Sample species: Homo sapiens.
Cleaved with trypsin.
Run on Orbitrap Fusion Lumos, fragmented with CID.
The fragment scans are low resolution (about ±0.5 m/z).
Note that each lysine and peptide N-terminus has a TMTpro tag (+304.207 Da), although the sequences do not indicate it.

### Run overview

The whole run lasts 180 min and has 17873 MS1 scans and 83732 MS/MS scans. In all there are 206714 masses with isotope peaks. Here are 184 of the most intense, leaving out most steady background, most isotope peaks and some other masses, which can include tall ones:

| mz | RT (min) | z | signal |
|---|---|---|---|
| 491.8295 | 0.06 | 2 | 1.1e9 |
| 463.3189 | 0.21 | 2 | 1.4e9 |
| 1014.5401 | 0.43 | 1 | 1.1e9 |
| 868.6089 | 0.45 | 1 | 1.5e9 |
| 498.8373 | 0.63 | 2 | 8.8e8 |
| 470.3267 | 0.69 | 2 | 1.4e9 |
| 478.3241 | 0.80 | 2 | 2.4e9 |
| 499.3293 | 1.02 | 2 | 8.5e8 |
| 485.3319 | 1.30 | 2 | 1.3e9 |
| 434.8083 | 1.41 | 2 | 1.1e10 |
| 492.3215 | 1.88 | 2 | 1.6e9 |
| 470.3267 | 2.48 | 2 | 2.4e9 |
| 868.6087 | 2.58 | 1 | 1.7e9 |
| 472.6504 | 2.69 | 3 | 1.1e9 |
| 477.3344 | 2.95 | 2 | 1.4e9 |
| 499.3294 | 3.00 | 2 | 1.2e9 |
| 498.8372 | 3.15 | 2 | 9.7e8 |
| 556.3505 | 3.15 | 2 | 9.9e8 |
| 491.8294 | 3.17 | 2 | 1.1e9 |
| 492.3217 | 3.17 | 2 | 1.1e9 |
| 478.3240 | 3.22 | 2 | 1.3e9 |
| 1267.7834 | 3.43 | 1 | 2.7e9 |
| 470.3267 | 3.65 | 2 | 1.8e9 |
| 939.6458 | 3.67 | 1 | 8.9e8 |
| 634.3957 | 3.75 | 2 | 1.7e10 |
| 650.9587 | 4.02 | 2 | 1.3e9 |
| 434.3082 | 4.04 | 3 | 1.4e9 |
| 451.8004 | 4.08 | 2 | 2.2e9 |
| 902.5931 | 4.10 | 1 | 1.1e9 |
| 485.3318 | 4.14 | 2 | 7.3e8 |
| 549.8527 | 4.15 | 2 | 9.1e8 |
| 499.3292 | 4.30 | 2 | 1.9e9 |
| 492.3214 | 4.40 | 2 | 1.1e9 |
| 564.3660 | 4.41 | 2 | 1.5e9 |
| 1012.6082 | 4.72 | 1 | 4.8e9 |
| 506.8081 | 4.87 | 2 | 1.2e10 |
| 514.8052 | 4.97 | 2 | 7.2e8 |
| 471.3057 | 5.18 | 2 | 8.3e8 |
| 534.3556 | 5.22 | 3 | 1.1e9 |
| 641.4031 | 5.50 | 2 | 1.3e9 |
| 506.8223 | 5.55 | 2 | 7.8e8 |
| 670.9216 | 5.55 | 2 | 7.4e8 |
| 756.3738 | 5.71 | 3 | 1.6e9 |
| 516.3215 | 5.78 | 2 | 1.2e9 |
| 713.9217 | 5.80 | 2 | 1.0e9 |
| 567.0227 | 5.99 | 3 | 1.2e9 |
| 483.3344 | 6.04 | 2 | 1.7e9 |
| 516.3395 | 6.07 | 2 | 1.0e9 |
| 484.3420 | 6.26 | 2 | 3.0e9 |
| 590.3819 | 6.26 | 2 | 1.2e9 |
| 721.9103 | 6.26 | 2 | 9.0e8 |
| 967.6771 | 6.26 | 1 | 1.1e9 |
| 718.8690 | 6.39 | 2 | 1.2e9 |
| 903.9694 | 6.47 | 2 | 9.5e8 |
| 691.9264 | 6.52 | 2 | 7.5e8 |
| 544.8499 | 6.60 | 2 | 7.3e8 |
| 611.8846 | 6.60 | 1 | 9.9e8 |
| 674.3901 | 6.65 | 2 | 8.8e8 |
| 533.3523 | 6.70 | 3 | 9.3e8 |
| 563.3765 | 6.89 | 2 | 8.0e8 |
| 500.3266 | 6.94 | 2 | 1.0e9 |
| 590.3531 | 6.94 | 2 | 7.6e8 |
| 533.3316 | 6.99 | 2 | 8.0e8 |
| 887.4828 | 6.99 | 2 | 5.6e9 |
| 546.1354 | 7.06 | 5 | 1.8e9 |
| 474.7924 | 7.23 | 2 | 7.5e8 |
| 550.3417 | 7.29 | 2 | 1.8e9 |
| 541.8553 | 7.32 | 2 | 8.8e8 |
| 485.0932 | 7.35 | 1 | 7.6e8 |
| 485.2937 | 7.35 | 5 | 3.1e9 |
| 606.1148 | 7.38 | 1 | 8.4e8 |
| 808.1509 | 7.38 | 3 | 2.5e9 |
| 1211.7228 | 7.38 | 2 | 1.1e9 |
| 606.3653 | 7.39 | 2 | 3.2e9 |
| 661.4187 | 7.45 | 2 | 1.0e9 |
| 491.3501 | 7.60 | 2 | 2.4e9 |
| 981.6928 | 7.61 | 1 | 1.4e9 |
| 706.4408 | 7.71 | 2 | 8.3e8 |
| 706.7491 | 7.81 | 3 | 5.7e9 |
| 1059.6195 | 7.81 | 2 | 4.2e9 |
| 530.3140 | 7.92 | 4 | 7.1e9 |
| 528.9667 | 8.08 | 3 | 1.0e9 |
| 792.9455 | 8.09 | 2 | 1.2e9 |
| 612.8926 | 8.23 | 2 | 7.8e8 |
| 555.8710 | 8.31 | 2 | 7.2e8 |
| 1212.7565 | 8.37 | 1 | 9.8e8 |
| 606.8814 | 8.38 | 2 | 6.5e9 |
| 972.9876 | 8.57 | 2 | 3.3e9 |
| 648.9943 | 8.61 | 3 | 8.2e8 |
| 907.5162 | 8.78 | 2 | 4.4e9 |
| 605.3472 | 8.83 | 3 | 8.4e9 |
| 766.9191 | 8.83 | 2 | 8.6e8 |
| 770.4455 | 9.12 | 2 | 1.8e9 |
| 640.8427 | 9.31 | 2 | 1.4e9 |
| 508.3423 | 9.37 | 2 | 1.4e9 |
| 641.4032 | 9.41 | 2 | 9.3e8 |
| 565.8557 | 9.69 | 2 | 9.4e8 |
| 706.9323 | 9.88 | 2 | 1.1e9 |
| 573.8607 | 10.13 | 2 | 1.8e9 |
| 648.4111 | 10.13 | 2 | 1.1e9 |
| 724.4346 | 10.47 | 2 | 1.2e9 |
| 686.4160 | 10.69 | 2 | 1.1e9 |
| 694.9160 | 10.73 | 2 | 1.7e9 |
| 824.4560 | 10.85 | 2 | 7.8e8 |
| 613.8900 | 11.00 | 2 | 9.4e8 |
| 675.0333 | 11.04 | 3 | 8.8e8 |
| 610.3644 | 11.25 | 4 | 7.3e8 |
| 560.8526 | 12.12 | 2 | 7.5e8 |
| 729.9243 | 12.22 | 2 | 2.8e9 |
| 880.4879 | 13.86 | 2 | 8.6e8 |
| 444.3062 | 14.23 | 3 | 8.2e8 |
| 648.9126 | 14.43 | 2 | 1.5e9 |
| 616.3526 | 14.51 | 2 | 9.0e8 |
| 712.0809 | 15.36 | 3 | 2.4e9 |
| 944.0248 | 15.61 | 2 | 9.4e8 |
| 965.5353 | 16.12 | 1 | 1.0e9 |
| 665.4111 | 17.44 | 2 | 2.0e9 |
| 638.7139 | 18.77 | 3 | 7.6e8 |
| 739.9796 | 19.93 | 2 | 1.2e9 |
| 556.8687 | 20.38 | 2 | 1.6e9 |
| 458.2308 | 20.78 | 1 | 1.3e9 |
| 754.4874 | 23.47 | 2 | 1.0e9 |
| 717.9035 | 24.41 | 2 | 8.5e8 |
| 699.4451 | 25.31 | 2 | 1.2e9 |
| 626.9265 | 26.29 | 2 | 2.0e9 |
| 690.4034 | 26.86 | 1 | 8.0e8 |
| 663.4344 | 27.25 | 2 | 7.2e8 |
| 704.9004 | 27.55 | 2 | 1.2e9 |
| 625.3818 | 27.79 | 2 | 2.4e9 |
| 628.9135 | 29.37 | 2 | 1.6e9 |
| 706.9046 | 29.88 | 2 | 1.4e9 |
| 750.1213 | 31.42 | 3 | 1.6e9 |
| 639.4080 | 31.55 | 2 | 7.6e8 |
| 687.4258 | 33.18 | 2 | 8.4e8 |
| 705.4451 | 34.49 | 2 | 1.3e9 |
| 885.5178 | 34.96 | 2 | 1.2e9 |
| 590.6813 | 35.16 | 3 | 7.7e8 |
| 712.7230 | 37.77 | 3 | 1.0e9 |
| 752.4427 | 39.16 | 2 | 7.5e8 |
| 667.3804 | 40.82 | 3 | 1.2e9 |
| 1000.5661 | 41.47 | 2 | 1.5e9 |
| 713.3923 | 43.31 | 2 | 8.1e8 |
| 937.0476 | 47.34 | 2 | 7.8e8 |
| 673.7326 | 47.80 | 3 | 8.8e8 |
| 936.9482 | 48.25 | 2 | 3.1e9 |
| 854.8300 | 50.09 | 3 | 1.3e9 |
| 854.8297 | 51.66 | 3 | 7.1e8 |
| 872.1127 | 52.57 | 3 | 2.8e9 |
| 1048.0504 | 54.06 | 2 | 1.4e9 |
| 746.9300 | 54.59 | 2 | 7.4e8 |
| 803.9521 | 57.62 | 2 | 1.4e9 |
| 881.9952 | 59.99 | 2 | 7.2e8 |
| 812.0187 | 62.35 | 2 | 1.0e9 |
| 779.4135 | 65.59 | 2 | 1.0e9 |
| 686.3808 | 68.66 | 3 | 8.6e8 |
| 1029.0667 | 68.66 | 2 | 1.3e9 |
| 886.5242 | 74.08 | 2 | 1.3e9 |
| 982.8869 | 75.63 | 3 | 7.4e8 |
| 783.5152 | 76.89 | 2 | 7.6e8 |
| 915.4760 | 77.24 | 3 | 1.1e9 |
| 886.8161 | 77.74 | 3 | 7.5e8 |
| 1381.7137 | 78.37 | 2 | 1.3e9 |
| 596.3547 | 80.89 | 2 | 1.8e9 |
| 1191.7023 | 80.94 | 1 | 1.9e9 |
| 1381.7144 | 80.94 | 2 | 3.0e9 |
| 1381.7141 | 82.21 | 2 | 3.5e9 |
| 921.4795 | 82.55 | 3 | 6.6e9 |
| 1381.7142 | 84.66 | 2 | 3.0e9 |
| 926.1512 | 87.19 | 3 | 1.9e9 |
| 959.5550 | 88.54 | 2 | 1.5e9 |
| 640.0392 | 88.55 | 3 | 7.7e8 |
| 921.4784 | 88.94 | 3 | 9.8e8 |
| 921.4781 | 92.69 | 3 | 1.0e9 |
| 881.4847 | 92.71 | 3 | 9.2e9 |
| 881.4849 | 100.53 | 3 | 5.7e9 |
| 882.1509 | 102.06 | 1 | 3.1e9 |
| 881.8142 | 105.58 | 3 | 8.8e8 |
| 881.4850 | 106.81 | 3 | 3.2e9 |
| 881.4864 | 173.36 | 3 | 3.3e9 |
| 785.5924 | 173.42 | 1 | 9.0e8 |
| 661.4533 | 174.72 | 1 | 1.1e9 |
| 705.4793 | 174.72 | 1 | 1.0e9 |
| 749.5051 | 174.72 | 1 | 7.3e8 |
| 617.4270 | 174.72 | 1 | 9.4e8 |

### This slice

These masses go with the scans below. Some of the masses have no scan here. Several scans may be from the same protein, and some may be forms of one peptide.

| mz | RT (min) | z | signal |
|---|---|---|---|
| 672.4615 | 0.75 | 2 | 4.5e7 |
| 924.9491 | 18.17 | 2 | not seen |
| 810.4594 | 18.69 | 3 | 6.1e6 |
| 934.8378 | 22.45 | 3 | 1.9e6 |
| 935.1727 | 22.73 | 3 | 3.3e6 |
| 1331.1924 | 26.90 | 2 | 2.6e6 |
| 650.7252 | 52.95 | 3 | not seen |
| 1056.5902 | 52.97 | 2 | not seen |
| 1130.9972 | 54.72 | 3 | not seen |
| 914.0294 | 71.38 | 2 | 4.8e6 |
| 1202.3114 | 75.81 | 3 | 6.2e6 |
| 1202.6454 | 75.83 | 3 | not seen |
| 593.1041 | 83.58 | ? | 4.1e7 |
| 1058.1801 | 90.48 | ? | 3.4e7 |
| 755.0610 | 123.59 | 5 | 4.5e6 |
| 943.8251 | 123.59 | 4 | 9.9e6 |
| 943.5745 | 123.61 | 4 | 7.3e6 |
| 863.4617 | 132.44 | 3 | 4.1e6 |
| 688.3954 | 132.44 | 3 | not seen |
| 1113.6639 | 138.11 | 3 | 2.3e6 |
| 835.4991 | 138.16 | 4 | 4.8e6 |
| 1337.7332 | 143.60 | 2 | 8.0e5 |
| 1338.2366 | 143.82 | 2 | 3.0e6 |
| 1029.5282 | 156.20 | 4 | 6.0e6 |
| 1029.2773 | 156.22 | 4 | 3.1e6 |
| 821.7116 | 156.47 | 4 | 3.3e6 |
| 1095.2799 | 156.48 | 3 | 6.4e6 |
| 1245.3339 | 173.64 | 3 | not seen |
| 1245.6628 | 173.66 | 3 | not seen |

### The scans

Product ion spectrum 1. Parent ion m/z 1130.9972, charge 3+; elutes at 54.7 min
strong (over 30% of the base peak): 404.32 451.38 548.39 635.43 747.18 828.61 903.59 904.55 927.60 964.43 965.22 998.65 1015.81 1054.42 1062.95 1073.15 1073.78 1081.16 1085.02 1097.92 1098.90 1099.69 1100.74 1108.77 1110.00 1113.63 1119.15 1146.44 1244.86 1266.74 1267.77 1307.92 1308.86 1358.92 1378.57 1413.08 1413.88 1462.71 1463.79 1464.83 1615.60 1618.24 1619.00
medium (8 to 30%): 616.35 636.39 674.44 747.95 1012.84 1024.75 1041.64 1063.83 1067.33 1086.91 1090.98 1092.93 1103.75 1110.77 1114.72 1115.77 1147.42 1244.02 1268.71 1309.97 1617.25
Candidate: AQAVTQPVPLAN[Deamidated]KPVPAQSTFPSK selected as M+1
Reliability: likely
Competing matches: AQAVTQPVPLANKPVPAQ[Deamidated]STFPSK selected as M+1 [long shot]; AQAVTQPVPLANKPVPAQSTFPSK selected as M+2 [long shot]
Identified fragments for the leading candidate:
1099.69: b8
1062.95: b15²⁺
1100.74: b8+i
1266.74: y9
964.43: b13²⁺
635.43: y3
1146.44: y16²⁺
903.59: b6
1378.57: b21²⁺
451.38: y1
1358.92: y20²⁺
1097.92: y15²⁺
674.44: b4
1244.02: y18²⁺
636.39: y3+i

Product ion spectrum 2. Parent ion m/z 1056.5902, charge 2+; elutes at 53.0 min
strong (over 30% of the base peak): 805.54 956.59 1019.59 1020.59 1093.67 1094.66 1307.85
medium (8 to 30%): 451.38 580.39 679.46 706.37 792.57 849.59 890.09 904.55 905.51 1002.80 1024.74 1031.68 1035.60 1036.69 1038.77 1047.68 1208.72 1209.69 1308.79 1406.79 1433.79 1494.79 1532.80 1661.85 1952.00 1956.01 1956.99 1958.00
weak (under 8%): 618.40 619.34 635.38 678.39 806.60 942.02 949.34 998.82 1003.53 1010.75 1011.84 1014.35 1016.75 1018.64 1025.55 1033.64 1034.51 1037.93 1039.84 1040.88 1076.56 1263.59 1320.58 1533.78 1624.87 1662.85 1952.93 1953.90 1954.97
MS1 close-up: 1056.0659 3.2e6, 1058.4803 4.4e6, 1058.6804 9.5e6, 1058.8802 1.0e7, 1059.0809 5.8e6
Candidate: SENAVVDGPFLVEK
Reliability: near certain
Identified fragments:
1019.59: b7
1093.67: y7
1307.85: y9
1094.66: y7+i
1020.59: b7+i
805.54: b5
1208.72: y8
904.55: b6
1308.79: y9+i
1047.68: precursor-H2O²⁺
451.38: y1
580.39: y2
1661.85: b13
706.37: b4
1532.80: b12
1209.69: y8+i
1036.69: y6
679.46: y3
792.57: y4
1406.79: y10
905.51: b6+i
1433.79: b11
618.40: b3-NH3
1533.78: b12+i
1320.58: b10
1076.56: b8
1662.85: b13+i
635.38: b3
1018.64: y6-H2O
678.39: a4
806.60: b5+i

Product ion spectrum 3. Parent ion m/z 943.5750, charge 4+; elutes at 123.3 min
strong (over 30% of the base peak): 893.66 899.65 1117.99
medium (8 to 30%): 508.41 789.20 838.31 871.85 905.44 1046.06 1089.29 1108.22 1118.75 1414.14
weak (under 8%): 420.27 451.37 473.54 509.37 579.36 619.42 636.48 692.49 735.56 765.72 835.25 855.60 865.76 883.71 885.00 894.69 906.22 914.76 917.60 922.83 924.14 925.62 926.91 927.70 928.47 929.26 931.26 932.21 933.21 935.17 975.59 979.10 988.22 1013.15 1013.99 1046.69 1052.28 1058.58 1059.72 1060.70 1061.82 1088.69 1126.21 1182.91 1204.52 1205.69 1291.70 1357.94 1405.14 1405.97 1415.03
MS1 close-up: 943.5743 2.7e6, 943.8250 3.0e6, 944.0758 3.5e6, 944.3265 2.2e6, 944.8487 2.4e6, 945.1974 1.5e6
Candidate: KQEIEKPVAVSELFTTLPIVQGK
Reliability: near certain
Identified fragments:
899.65: b16-H2O³⁺ or b16-NH3³⁺
871.85: b15³⁺
838.31: b14³⁺
905.44: b16³⁺
1414.14: b17²⁺
789.20: b13³⁺
508.41: y2
1046.06: b20³⁺
636.48: y3
451.37: y1
735.56: y4
865.76: b2
1126.21: b12²⁺
1052.28: y17²⁺
927.70: y6-H2O
1182.91: b13²⁺
509.37: y2+i

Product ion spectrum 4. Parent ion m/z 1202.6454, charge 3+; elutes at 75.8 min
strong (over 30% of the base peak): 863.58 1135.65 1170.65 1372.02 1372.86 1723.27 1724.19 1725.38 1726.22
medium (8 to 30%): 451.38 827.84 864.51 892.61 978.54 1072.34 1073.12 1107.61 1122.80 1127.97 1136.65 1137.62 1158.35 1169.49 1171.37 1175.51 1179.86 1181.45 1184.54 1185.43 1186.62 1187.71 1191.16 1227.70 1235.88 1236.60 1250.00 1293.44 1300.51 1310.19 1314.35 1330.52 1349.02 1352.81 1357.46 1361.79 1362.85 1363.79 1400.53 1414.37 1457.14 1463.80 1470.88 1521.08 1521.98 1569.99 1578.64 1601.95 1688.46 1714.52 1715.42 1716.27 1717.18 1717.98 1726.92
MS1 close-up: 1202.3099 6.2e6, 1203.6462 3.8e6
Candidate: VFNNIGADLLTGSESEN[Deamidated]KEDGLQNK
Reliability: likely
Competing matches: VFNNIGADLLTGSESENKEDGLQNK selected as M+1 [long shot]
Identified fragments for the leading candidate:
1170.65: y16-H2O²⁺
1372.02: b20²⁺
863.58: y5
1135.65: b8
1601.95: y24²⁺
864.51: y5+i
1578.64: b24²⁺
1136.65: b8+i
892.61: b5 or y10²⁺
1361.79: b10
978.54: y6
1179.86: y16²⁺
1236.60: y17²⁺
1107.61: y7
1414.37: y21²⁺
451.38: y1
1457.14: b22²⁺

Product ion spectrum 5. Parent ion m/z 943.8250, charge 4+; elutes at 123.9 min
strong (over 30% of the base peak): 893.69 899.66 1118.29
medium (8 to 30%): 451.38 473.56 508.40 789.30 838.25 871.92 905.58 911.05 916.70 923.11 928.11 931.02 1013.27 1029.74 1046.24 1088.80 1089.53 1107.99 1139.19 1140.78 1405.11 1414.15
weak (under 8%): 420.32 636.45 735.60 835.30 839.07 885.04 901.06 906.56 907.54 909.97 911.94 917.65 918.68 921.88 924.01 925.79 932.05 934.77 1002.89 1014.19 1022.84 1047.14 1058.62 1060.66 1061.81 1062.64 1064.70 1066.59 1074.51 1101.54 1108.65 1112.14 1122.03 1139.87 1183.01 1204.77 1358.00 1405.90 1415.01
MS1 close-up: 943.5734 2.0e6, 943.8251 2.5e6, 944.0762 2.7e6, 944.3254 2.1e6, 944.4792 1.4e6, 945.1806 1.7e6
Candidate: KQEIEKPVAVSELFTTLPIVQGK selected as M+1
Reliability: very likely
Competing matches: KQ[Deamidated]EIEKPVAVSELFTTLPIVQGK [long shot]
Identified fragments for the leading candidate:
905.58: b16³⁺
1088.80: b21³⁺
871.92: b15³⁺
838.25: b14³⁺
1013.27: b19³⁺
1046.24: b20³⁺
508.40: y2
1414.15: b17²⁺
1107.99: b22³⁺ or b4
451.38: y1
789.30: b13³⁺
473.56: y6²⁺
1405.11: b17-H2O²⁺
636.45: y3
735.60: y4
1058.62: y7
1061.81: b11²⁺
1183.01: b13²⁺

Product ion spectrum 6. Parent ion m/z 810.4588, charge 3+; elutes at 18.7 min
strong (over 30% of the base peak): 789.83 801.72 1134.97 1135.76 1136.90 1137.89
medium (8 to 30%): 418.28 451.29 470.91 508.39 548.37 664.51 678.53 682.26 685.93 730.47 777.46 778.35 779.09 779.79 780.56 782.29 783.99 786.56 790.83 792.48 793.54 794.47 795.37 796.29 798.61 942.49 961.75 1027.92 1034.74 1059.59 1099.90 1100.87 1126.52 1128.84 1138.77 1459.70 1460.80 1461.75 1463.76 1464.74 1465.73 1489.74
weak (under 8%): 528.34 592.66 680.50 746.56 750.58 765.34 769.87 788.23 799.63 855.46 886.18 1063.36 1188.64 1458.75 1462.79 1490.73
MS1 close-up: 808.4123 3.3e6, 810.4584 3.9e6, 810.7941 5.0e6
Candidate: GPSLASLEGEEDKGK
Reliability: very likely
Identified fragments:
470.91: y3²⁺
685.93: y7²⁺
1034.74: y14²⁺
961.75: b13²⁺
942.49: y12²⁺
1489.74: b12
1059.59: b8
508.39: y2
451.29: y1
730.47: b5
886.18: y11²⁺
750.58: y8²⁺
1490.73: b12+i

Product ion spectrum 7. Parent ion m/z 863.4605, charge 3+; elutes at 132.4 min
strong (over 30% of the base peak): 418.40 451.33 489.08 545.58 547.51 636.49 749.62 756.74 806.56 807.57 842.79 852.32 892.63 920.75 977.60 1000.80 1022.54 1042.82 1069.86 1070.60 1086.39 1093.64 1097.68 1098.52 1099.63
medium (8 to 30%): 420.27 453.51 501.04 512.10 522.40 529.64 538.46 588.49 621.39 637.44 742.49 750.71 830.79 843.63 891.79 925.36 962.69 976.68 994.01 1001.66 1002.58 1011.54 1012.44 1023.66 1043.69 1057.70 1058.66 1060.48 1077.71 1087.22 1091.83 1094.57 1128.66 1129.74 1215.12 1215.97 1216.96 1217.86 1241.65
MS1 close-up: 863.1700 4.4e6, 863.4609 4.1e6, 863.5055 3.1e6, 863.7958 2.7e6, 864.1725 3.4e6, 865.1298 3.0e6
Candidate: DPMNLFAFGDVDGVGINAK
Reliability: near certain
Identified fragments:
806.56: y5
1069.86: b18²⁺
636.49: y3
451.33: y1
920.75: b15²⁺
1093.64: b7
807.57: y5+i
842.79: b13²⁺
756.74: b11²⁺
749.62: y4
1022.54: b6
1094.57: b7+i
453.51: y6²⁺
637.44: y3+i
1077.71: y8
522.40: y2
962.69: y7
750.71: y4+i
420.27: b1
1023.66: b6+i

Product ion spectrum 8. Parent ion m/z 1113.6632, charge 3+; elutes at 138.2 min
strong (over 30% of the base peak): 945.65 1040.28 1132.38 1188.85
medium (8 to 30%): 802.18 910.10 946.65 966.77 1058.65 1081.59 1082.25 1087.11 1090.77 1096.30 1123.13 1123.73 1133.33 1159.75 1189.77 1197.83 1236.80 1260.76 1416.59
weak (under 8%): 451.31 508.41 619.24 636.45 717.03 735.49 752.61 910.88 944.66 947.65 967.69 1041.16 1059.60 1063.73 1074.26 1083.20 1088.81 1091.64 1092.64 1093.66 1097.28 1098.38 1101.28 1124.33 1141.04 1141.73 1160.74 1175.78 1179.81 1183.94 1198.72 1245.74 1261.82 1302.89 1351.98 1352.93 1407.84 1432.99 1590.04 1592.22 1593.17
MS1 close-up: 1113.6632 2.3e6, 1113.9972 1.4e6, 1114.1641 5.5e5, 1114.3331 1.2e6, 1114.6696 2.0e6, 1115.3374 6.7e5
Relative to scan 3, this peptide measures about 432.30 Da lighter. The peaks in common include scan 3's y1, y2, y3 and y4. Shifted by that mass, divided by the ion's charge: scan 3's b12²⁺ to 910.10 (b11²⁺ here), b13²⁺ to 966.77 (b12²⁺ here), b17²⁺ to 1197.83 (b16²⁺ here).
Candidate: QEIEKPVAVSELFTTLPIVQGK
Reliability: near certain
Identified fragments:
1188.85: b16-H2O²⁺
945.65: y6
1132.38: b15-H2O²⁺
1040.28: b13²⁺
946.65: y6+i
966.77: b12²⁺
1090.77: b14²⁺
1197.83: b16²⁺
910.10: b11²⁺
802.18: b9²⁺
1058.65: y7
1081.59: b14-H2O²⁺
1159.75: y8
1416.59: b20²⁺
1260.76: y9
1236.80: b5
1261.82: y9+i
1407.84: y10
636.45: y3
508.41: y2
735.49: y4
1059.60: y7+i
717.03: b7²⁺
451.31: y1
1432.99: b7
1302.89: b18²⁺
1160.74: y8+i

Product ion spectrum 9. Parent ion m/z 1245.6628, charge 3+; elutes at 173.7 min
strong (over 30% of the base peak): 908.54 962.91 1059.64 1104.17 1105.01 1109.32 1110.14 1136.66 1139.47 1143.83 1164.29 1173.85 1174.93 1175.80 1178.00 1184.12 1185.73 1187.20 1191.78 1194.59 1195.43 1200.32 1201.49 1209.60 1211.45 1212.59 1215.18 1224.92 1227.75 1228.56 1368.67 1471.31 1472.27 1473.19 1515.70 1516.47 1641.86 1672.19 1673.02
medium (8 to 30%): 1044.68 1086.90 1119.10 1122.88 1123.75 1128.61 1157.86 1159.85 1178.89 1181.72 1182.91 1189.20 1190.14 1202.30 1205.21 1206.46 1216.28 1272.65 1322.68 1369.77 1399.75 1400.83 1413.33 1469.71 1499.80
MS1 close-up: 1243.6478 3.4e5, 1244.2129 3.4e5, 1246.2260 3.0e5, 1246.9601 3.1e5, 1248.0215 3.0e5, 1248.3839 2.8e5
Candidate: SPSEPQEPLVQDLQAAVAAVQSAVHELLEFAR selected as M+1
Reliability: long shot
Competing matches: SPSEPQEPLVQDLQ[Deamidated]AAVAAVQSAVHELLEFAR [long shot]; SPSEPQEPLVQDLQAAVAAVQ[Deamidated]SAVHELLEFAR [long shot]
Identified fragments for the leading candidate:
1368.67: b10
1672.19: y31²⁺
1059.64: b7
1184.12: y22²⁺
1515.70: y28²⁺
1369.77: b10+i
1400.83: y12+i
1128.61: a8
1399.75: y12

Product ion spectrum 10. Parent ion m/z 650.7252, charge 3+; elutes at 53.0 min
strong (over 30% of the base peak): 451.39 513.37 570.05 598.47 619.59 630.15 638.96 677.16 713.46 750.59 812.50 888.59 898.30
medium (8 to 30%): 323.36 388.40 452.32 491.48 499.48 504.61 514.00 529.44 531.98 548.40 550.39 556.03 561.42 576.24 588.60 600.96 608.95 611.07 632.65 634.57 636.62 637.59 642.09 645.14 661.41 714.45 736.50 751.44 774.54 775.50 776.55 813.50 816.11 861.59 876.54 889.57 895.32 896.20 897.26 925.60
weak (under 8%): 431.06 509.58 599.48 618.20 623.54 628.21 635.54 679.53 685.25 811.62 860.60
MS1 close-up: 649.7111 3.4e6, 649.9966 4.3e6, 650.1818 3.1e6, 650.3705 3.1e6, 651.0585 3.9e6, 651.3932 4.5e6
Candidate: SVVAINHIVDFK
Reliability: near certain
Identified fragments:
570.05: b8²⁺
513.37: b7²⁺
812.50: y4
619.59: b9²⁺
451.39: y1
677.16: b10²⁺
598.47: y2
713.46: y3
888.59: b6
750.59: b11²⁺
813.50: y4+i
889.57: b6+i
774.54: b5
925.60: y5
661.41: b4
452.32: y1+i
714.45: y3+i
531.98: y6²⁺
599.48: y2+i

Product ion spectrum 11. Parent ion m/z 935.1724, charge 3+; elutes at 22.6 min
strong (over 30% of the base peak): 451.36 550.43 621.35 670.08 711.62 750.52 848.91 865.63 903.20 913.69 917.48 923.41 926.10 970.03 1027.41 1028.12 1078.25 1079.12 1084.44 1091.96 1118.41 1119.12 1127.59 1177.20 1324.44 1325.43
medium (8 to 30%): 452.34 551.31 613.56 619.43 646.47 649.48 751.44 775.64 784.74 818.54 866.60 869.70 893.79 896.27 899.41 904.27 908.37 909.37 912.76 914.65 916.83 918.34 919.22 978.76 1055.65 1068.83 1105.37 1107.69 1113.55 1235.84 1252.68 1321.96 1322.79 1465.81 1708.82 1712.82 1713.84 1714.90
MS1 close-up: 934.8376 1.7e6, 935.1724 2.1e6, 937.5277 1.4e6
Candidate: GAGMPGQHGQITQ[Deamidated]QELDTVVK
Reliability: likely
Competing matches: GAGMPGQHGQ[Deamidated]ITQQELDTVVK [long shot]; GAGMPGQHGQITQQ[Deamidated]ELDTVVK [long shot]; GAGMPGQ[Deamidated]HGQITQQELDTVVK [long shot]
Identified fragments for the leading candidate:
1127.59: b19²⁺
913.69: b15²⁺
550.43: y2
1177.20: b20²⁺
1027.41: b17²⁺
970.03: b16²⁺
451.36: y1
670.08: b11²⁺
621.35: b4
1091.96: y17²⁺
848.91: b14²⁺
711.62: b12-H2O²⁺
750.52: y4
1078.25: b18²⁺
865.63: y5
613.56: b10²⁺
551.31: y2+i
978.76: y6
1107.69: y7
866.60: y5+i
1465.81: y10
649.48: y3
452.34: y1+i
1235.84: y8
751.44: y4+i

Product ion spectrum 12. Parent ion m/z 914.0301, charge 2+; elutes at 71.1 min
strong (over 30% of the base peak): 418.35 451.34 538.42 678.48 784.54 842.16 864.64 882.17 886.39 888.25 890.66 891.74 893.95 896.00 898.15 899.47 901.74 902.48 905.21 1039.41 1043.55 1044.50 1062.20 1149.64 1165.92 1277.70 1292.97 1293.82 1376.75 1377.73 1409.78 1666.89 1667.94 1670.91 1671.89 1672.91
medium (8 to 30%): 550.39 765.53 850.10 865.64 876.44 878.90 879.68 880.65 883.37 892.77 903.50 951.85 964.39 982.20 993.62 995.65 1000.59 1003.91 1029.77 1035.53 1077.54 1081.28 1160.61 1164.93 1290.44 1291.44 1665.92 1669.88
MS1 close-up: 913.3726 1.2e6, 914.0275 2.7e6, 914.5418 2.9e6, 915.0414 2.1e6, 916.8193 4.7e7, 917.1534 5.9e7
Candidate: LFLSYDYAVK
Reliability: near certain
Identified fragments:
451.34: y1
905.21: precursor-H2O²⁺
1149.64: y7
899.47: y5
1043.55: b6
1376.75: b9
784.54: y4
1409.78: y9
1277.70: b8
1377.73: b9+i
1044.50: b6+i
678.48: b3
418.35: b1
550.39: y2
765.53: b4

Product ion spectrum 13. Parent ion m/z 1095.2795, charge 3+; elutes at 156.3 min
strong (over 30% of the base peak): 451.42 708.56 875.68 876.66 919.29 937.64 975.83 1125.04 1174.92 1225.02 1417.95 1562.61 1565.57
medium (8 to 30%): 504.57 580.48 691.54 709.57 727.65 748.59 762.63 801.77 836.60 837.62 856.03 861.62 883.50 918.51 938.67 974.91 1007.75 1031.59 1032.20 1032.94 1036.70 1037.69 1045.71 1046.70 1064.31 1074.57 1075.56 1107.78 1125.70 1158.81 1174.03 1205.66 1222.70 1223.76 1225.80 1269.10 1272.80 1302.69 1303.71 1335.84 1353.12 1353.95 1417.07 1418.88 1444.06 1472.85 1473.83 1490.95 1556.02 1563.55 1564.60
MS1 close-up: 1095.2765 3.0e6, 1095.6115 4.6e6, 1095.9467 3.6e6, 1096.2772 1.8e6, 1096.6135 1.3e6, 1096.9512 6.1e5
Candidate: SLSGLLPAQTSLEYALLDAVTQQEK
Reliability: near certain
Identified fragments:
875.68: b6
937.64: y5
876.66: b6+i
1125.04: b19²⁺
708.56: y3
1225.02: b21²⁺
451.42: y1
1353.12: b23²⁺
580.48: y2
1222.70: y8
938.67: y5+i
836.60: y4
1036.70: y6
918.51: b15²⁺
1223.76: y8+i
762.63: b5
709.57: y3+i
1037.69: y6+i
801.77: b13²⁺
1272.80: b10
691.54: y3-NH3
1472.85: b12
1107.78: y7
1031.59: b17²⁺
1473.83: b12+i
837.62: y4+i
1335.84: y9

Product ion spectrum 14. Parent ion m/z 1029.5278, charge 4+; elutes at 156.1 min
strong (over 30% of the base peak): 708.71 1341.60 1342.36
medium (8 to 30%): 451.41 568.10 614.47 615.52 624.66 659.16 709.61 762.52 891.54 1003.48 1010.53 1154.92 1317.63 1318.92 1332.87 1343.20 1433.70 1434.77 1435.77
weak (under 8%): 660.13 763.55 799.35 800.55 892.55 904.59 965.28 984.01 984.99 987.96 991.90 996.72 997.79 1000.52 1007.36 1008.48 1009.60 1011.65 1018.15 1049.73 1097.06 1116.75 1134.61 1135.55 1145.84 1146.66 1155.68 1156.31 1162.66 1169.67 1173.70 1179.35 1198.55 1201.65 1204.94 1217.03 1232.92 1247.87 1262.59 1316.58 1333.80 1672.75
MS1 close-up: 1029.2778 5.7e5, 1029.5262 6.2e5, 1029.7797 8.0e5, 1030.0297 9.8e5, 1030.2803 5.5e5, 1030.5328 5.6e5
Candidate: VDGWEQDLSVPEFPEGLEWLN[Deamidated]TEEPISVYK
Reliability: toss-up
Competing matches: VDGWEQDLSVPEFPEGLEWLNTEEPISVYK selected as M+1 [long shot]
Identified fragments for the leading candidate:
1341.60: y20²⁺
1434.77: y22²⁺
614.47: y2
1433.70: b10
1154.92: y17²⁺
762.52: b4
451.41: y1
624.66: b8²⁺
1010.53: y6
615.52: y2+i
568.10: b7²⁺
891.54: b5
1332.87: y20-H2O²⁺
1317.63: b9-NH3
1011.65: y6+i
1134.61: b7
800.55: y4
1135.55: b7+i
763.55: b4+i

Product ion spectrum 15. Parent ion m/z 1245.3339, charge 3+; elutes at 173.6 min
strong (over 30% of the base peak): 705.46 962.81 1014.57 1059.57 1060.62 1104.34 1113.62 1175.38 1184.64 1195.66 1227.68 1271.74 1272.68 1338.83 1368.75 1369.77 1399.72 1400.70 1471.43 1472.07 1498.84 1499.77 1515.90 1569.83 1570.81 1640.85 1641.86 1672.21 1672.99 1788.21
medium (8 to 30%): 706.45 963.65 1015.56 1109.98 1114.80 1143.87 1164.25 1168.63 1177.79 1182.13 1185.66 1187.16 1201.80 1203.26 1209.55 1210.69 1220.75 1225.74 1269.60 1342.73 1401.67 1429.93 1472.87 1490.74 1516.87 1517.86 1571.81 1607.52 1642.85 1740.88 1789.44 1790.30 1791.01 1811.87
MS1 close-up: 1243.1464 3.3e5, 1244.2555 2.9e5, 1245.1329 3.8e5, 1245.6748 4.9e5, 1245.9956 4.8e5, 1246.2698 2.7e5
Candidate: SPSEPQEPLVQDLQAAVAAVQSAVHELLEFAR
Reliability: very likely
Identified fragments:
1059.57: b7
705.46: b4
1672.21: y31²⁺
1569.83: y14
1368.75: b10
1640.85: y15
1570.81: y14+i
1060.62: b7+i
1399.72: y12
1014.57: y8
1499.77: y13+i
1184.64: y10
1113.62: y9
1498.84: y13
1369.77: b10+i
1271.74: y11
1185.66: y10+i
1015.56: y8+i
1114.80: y9+i
706.45: b4+i
1269.60: b9

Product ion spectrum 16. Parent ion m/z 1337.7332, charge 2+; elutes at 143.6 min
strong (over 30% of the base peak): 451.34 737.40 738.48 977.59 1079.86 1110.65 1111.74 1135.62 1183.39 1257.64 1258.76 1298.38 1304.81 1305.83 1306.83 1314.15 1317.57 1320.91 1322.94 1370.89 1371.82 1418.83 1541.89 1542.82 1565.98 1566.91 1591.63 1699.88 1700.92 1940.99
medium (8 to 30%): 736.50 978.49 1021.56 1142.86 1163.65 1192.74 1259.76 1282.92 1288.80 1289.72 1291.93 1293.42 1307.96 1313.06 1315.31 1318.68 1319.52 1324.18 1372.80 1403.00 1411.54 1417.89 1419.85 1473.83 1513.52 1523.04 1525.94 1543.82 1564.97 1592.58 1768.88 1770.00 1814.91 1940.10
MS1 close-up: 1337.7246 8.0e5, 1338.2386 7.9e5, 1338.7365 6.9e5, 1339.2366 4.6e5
Candidate: GPYDVANLGLLFGLSESDAK
Reliability: very likely
Identified fragments:
1257.64: y9
737.40: b4
1110.65: y8
1258.76: y9+i
1370.89: y10
1304.81: b10
451.34: y1
738.48: b4+i
1417.89: b11
1021.56: b7
1564.97: b12
1163.65: a9

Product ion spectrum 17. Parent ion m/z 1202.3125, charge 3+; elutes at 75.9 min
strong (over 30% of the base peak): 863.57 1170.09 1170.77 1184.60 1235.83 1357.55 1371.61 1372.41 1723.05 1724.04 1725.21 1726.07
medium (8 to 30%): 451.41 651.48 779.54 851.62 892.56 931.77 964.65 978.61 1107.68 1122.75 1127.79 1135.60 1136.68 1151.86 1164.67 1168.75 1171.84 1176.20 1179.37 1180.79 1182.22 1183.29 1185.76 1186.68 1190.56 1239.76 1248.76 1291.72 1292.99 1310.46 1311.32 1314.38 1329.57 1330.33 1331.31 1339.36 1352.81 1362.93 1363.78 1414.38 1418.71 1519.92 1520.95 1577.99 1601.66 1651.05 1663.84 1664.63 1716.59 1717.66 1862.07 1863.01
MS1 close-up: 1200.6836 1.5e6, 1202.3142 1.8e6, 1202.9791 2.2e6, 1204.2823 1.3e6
Candidate: VFNNIGADLLTGSESENKEDGLQNK
Reliability: near certain
Identified fragments:
1170.09: y16-H2O²⁺
1371.61: b20²⁺
863.57: y5
1235.83: y17²⁺
1357.55: y20²⁺
1135.60: b8
1520.95: b23²⁺
1601.66: y24²⁺
1362.93: b20-H2O²⁺
1577.99: b24²⁺
451.41: y1
1107.68: y7
1122.75: y15²⁺
1136.68: b8+i
892.56: b5
1314.38: b19²⁺
1248.76: b9
978.61: y6
1179.37: y16²⁺
1292.99: y18²⁺
779.54: b4
1519.92: b12

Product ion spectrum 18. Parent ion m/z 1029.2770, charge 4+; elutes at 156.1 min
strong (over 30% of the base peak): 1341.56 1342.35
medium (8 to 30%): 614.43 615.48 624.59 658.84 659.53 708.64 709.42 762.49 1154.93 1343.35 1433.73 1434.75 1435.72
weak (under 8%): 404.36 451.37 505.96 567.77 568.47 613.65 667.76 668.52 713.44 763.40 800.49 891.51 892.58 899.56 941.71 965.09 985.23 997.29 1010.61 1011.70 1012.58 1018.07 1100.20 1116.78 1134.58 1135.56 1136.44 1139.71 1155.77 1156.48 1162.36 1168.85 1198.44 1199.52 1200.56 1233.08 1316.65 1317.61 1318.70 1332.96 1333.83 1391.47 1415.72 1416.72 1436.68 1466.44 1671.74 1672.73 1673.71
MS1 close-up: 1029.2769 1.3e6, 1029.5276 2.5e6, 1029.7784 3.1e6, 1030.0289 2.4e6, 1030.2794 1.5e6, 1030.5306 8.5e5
Candidate: VDGWEQDLSVPEFPEGLEWLNTEEPISVYK
Reliability: very likely
Identified fragments:
1341.56: y20²⁺
614.43: y2
1433.73: b10
1154.93: y17²⁺
624.59: b8²⁺
615.48: y2+i
762.49: b4
891.51: b5
1010.61: y6
451.37: y1
1134.58: b7
800.49: y4
1135.56: b7+i
1416.72: b10-NH3
763.40: b4+i
1415.72: b10-H2O
1139.71: y7
505.96: y6²⁺
713.44: y3
404.36: b1

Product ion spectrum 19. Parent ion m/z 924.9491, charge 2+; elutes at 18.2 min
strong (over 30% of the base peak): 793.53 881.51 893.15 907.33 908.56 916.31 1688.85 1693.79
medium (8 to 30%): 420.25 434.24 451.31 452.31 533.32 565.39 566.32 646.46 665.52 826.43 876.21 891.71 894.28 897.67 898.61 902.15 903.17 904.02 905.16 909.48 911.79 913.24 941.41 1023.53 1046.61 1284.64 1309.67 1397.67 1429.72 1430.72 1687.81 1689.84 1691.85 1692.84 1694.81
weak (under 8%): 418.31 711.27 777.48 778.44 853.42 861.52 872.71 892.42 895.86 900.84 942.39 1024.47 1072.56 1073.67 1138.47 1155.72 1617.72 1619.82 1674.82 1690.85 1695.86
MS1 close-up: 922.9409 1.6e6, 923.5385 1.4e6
Candidate: DYQDDTLELYNR
Reliability: near certain
Identified fragments:
908.56: y7
916.31: precursor-H2O²⁺
1429.72: y11
909.48: y7+i
1023.53: y8
941.41: b5
826.43: b4
1284.64: b8
420.25: b1
565.39: y4
434.24: y3-H2O
1430.72: y11+i
452.31: y3
1397.67: b9
711.27: b3
1674.82: b11
942.39: b5+i
1155.72: b7

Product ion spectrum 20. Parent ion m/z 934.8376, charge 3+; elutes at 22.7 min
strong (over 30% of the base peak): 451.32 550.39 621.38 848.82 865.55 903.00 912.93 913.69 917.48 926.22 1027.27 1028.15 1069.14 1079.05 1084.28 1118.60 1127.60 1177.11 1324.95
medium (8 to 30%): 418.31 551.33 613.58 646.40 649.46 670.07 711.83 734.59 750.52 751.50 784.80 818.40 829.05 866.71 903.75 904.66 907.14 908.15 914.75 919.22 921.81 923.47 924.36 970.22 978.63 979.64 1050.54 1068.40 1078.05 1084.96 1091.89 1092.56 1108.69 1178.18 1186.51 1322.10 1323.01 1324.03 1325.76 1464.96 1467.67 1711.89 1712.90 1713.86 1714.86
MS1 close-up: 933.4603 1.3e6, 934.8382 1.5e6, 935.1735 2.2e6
Candidate: GAGMPGQHGQITQQELDTVVK
Reliability: near certain
Identified fragments:
550.39: y2
1027.27: b17²⁺
451.32: y1
912.93: b15²⁺
621.38: b4
848.82: b14²⁺
865.55: y5
670.07: b11²⁺
750.52: y4
551.33: y2+i
613.58: b10²⁺
1091.89: y17²⁺
711.83: b12-NH3²⁺ or b12-H2O²⁺
978.63: y6
649.46: y3
866.71: y5+i
751.50: y4+i
1464.96: y10
979.64: y6+i

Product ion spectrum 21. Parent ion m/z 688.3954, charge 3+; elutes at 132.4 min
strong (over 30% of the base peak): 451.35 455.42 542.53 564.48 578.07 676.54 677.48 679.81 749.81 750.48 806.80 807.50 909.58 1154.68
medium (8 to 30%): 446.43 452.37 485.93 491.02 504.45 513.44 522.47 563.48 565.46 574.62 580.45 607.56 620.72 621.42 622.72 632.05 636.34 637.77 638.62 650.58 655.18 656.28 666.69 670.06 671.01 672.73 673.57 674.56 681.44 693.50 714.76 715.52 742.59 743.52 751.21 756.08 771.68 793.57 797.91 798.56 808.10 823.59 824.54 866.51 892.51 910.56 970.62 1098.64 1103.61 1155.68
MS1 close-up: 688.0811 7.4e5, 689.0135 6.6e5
Candidate: FLLEYIAPMTEK
Reliability: near certain
Identified fragments:
451.35: y1
578.07: b7²⁺
455.42: y5²⁺
749.81: y10²⁺
806.80: y11²⁺
542.53: b6²⁺
1154.68: b7
909.58: y5
580.45: y2
892.51: y5-NH3
1155.68: b7+i
491.02: y6²⁺
742.59: b10²⁺
681.44: y3
970.62: b5
693.50: y9²⁺
910.56: y5+i

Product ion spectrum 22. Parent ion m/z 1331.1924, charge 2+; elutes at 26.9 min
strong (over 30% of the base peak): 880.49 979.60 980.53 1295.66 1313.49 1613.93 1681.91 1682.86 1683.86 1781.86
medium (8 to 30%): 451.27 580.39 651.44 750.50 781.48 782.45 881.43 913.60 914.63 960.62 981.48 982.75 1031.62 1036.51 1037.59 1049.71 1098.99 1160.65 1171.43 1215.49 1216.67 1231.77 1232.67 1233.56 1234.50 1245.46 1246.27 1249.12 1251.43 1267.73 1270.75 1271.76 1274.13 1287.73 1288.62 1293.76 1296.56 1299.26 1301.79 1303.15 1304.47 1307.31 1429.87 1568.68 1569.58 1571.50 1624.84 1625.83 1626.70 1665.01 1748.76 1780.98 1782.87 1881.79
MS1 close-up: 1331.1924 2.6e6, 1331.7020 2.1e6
Candidate: SSSSQVVGPVQ[Deamidated]EEEYVAEK
Reliability: toss-up
Competing matches: SSSSQ[Deamidated]VVGPVQEEEYVAEK [long shot]
Identified fragments for the leading candidate:
1682.86: y12
979.60: b7
980.53: b7+i
1683.86: y12+i
880.49: b6
1781.86: y13
1625.83: y11
1036.51: b8
781.48: b5
651.44: y3
1037.59: b8+i
1232.67: b10
1748.76: b14
580.39: y2
913.60: y5
451.27: a2 or y1
1429.87: y9
750.50: y4
1626.70: y11+i
914.63: y5+i
1782.87: y13+i

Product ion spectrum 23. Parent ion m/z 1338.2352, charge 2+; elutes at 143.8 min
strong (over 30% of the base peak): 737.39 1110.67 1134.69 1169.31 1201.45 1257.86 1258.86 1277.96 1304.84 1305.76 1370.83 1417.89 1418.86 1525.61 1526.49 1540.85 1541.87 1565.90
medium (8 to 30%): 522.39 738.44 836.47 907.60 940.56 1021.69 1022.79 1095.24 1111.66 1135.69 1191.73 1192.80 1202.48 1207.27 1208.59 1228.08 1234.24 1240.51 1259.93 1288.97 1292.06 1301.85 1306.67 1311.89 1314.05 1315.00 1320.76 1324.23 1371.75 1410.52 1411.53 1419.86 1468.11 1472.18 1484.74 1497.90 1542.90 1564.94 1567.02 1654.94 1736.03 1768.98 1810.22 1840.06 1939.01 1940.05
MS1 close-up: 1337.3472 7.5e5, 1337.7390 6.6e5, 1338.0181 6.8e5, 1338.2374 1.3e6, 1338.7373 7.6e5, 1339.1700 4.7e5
Compared with scan 16, this peptide measures about 1.00 Da heavier. Shared peaks include that scan's b4, y8, y9 and y10.
Candidate: GPYDVAN[Deamidated]LGLLFGLSESDAK
Reliability: toss-up
Competing matches: GPYDVANLGLLFGLSESDAK selected as M+1 [toss-up]
Identified fragments for the leading candidate:
1257.86: y9
1418.86: b11
1110.67: y8
737.39: b4
1565.90: b12
1370.83: y10
1540.85: y12
1135.69: b8
1111.66: y8+i
1939.01: y16
1371.75: y10+i
1840.06: y15
940.56: y6
522.39: y2
1192.80: b9
1736.03: b14
1768.98: y14
907.60: b6
738.44: b4+i
1567.02: b12+i
836.47: b5
1419.86: b11+i
1940.05: y16+i

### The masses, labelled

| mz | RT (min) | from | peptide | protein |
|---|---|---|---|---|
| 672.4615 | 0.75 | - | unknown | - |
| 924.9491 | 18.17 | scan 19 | DYQDDTLELYNR | YLPM1 |
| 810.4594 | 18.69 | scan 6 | GPSLASLEGEEDKGK | AKAP1 |
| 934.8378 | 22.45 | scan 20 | GAGMPGQHGQITQQELDTVVK | LMAN1 |
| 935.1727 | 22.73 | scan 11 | GAGMPGQHGQITQ[Deamidated]QELDTVVK (site uncertain) | LMAN1 |
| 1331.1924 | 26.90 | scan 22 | SSSSQVVGPVQ[Deamidated]EEEYVAEK (uncertain) | AKAP1, if the peptide is right |
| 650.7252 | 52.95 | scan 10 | SVVAINHIVDFK | RPP30 |
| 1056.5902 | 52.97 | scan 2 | SENAVVDGPFLVEK | NHLRC2 |
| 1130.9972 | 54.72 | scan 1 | AQAVTQPVPLAN[Deamidated]KPVPAQSTFPSK selected as M+1 (uncertain) | YLPM1 |
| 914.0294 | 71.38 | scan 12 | LFLSYDYAVK | PCYOX1 |
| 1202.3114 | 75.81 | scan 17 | VFNNIGADLLTGSESENKEDGLQNK | SCYL2 |
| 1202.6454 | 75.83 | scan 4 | VFNNIGADLLTGSESEN[Deamidated]KEDGLQNK (uncertain) | SCYL2, if the peptide is right |
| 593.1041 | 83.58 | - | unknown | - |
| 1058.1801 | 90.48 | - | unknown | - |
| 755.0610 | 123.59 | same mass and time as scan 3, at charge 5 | KQEIEKPVAVSELFTTLPIVQGK | RPP30 |
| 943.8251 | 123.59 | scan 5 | KQEIEKPVAVSELFTTLPIVQGK selected as M+1 | RPP30 |
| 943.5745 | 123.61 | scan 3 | KQEIEKPVAVSELFTTLPIVQGK | RPP30 |
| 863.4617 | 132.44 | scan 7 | DPMNLFAFGDVDGVGINAK | NHLRC2 |
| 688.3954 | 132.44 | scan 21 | FLLEYIAPMTEK | PLOD1 |
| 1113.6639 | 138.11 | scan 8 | QEIEKPVAVSELFTTLPIVQGK | RPP30 |
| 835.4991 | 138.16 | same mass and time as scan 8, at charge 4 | QEIEKPVAVSELFTTLPIVQGK | RPP30 |
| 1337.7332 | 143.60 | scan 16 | GPYDVANLGLLFGLSESDAK | RPP30 |
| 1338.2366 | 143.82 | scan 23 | GPYDVAN[Deamidated]LGLLFGLSESDAK (uncertain) | RPP30 |
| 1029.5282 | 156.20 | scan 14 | VDGWEQDLSVPEFPEGLEWLN[Deamidated]TEEPISVYK (uncertain) | NHLRC2 |
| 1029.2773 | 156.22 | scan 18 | VDGWEQDLSVPEFPEGLEWLNTEEPISVYK | NHLRC2 |
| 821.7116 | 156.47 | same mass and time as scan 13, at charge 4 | SLSGLLPAQTSLEYALLDAVTQQEK | NHLRC2 |
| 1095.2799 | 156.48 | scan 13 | SLSGLLPAQTSLEYALLDAVTQQEK | NHLRC2 |
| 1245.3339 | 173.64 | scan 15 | SPSEPQEPLVQDLQAAVAAVQSAVHELLEFAR | BCAR1 |
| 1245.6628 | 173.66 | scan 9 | SPSEPQEPLVQDLQAAVAAVQSAVHELLEFAR selected as M+1 (only a guess) | BCAR1, if the peptide is right |

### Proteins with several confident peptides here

- Scans 1 and 19: 2 peptides of YLP motif-containing protein 1 (YLPM1, P49750). These scans cover residues 938-961 and 1233-1244 of its 2146 residues.
- Scans 2, 7, 13, 14 and 18: 4 peptides of NHL repeat-containing protein 2 (NHLRC2, Q8NBF2). These scans cover residues 10-34, 45-74, 455-473 and 574-587 of its 726 residues.
- Scans 3, 5, 8, 10, 16 and 23: 4 peptides of Ribonuclease P protein subunit p30 (RPP30, P78346). These scans cover residues 31-42, 45-67 and 199-218 of its 268 residues.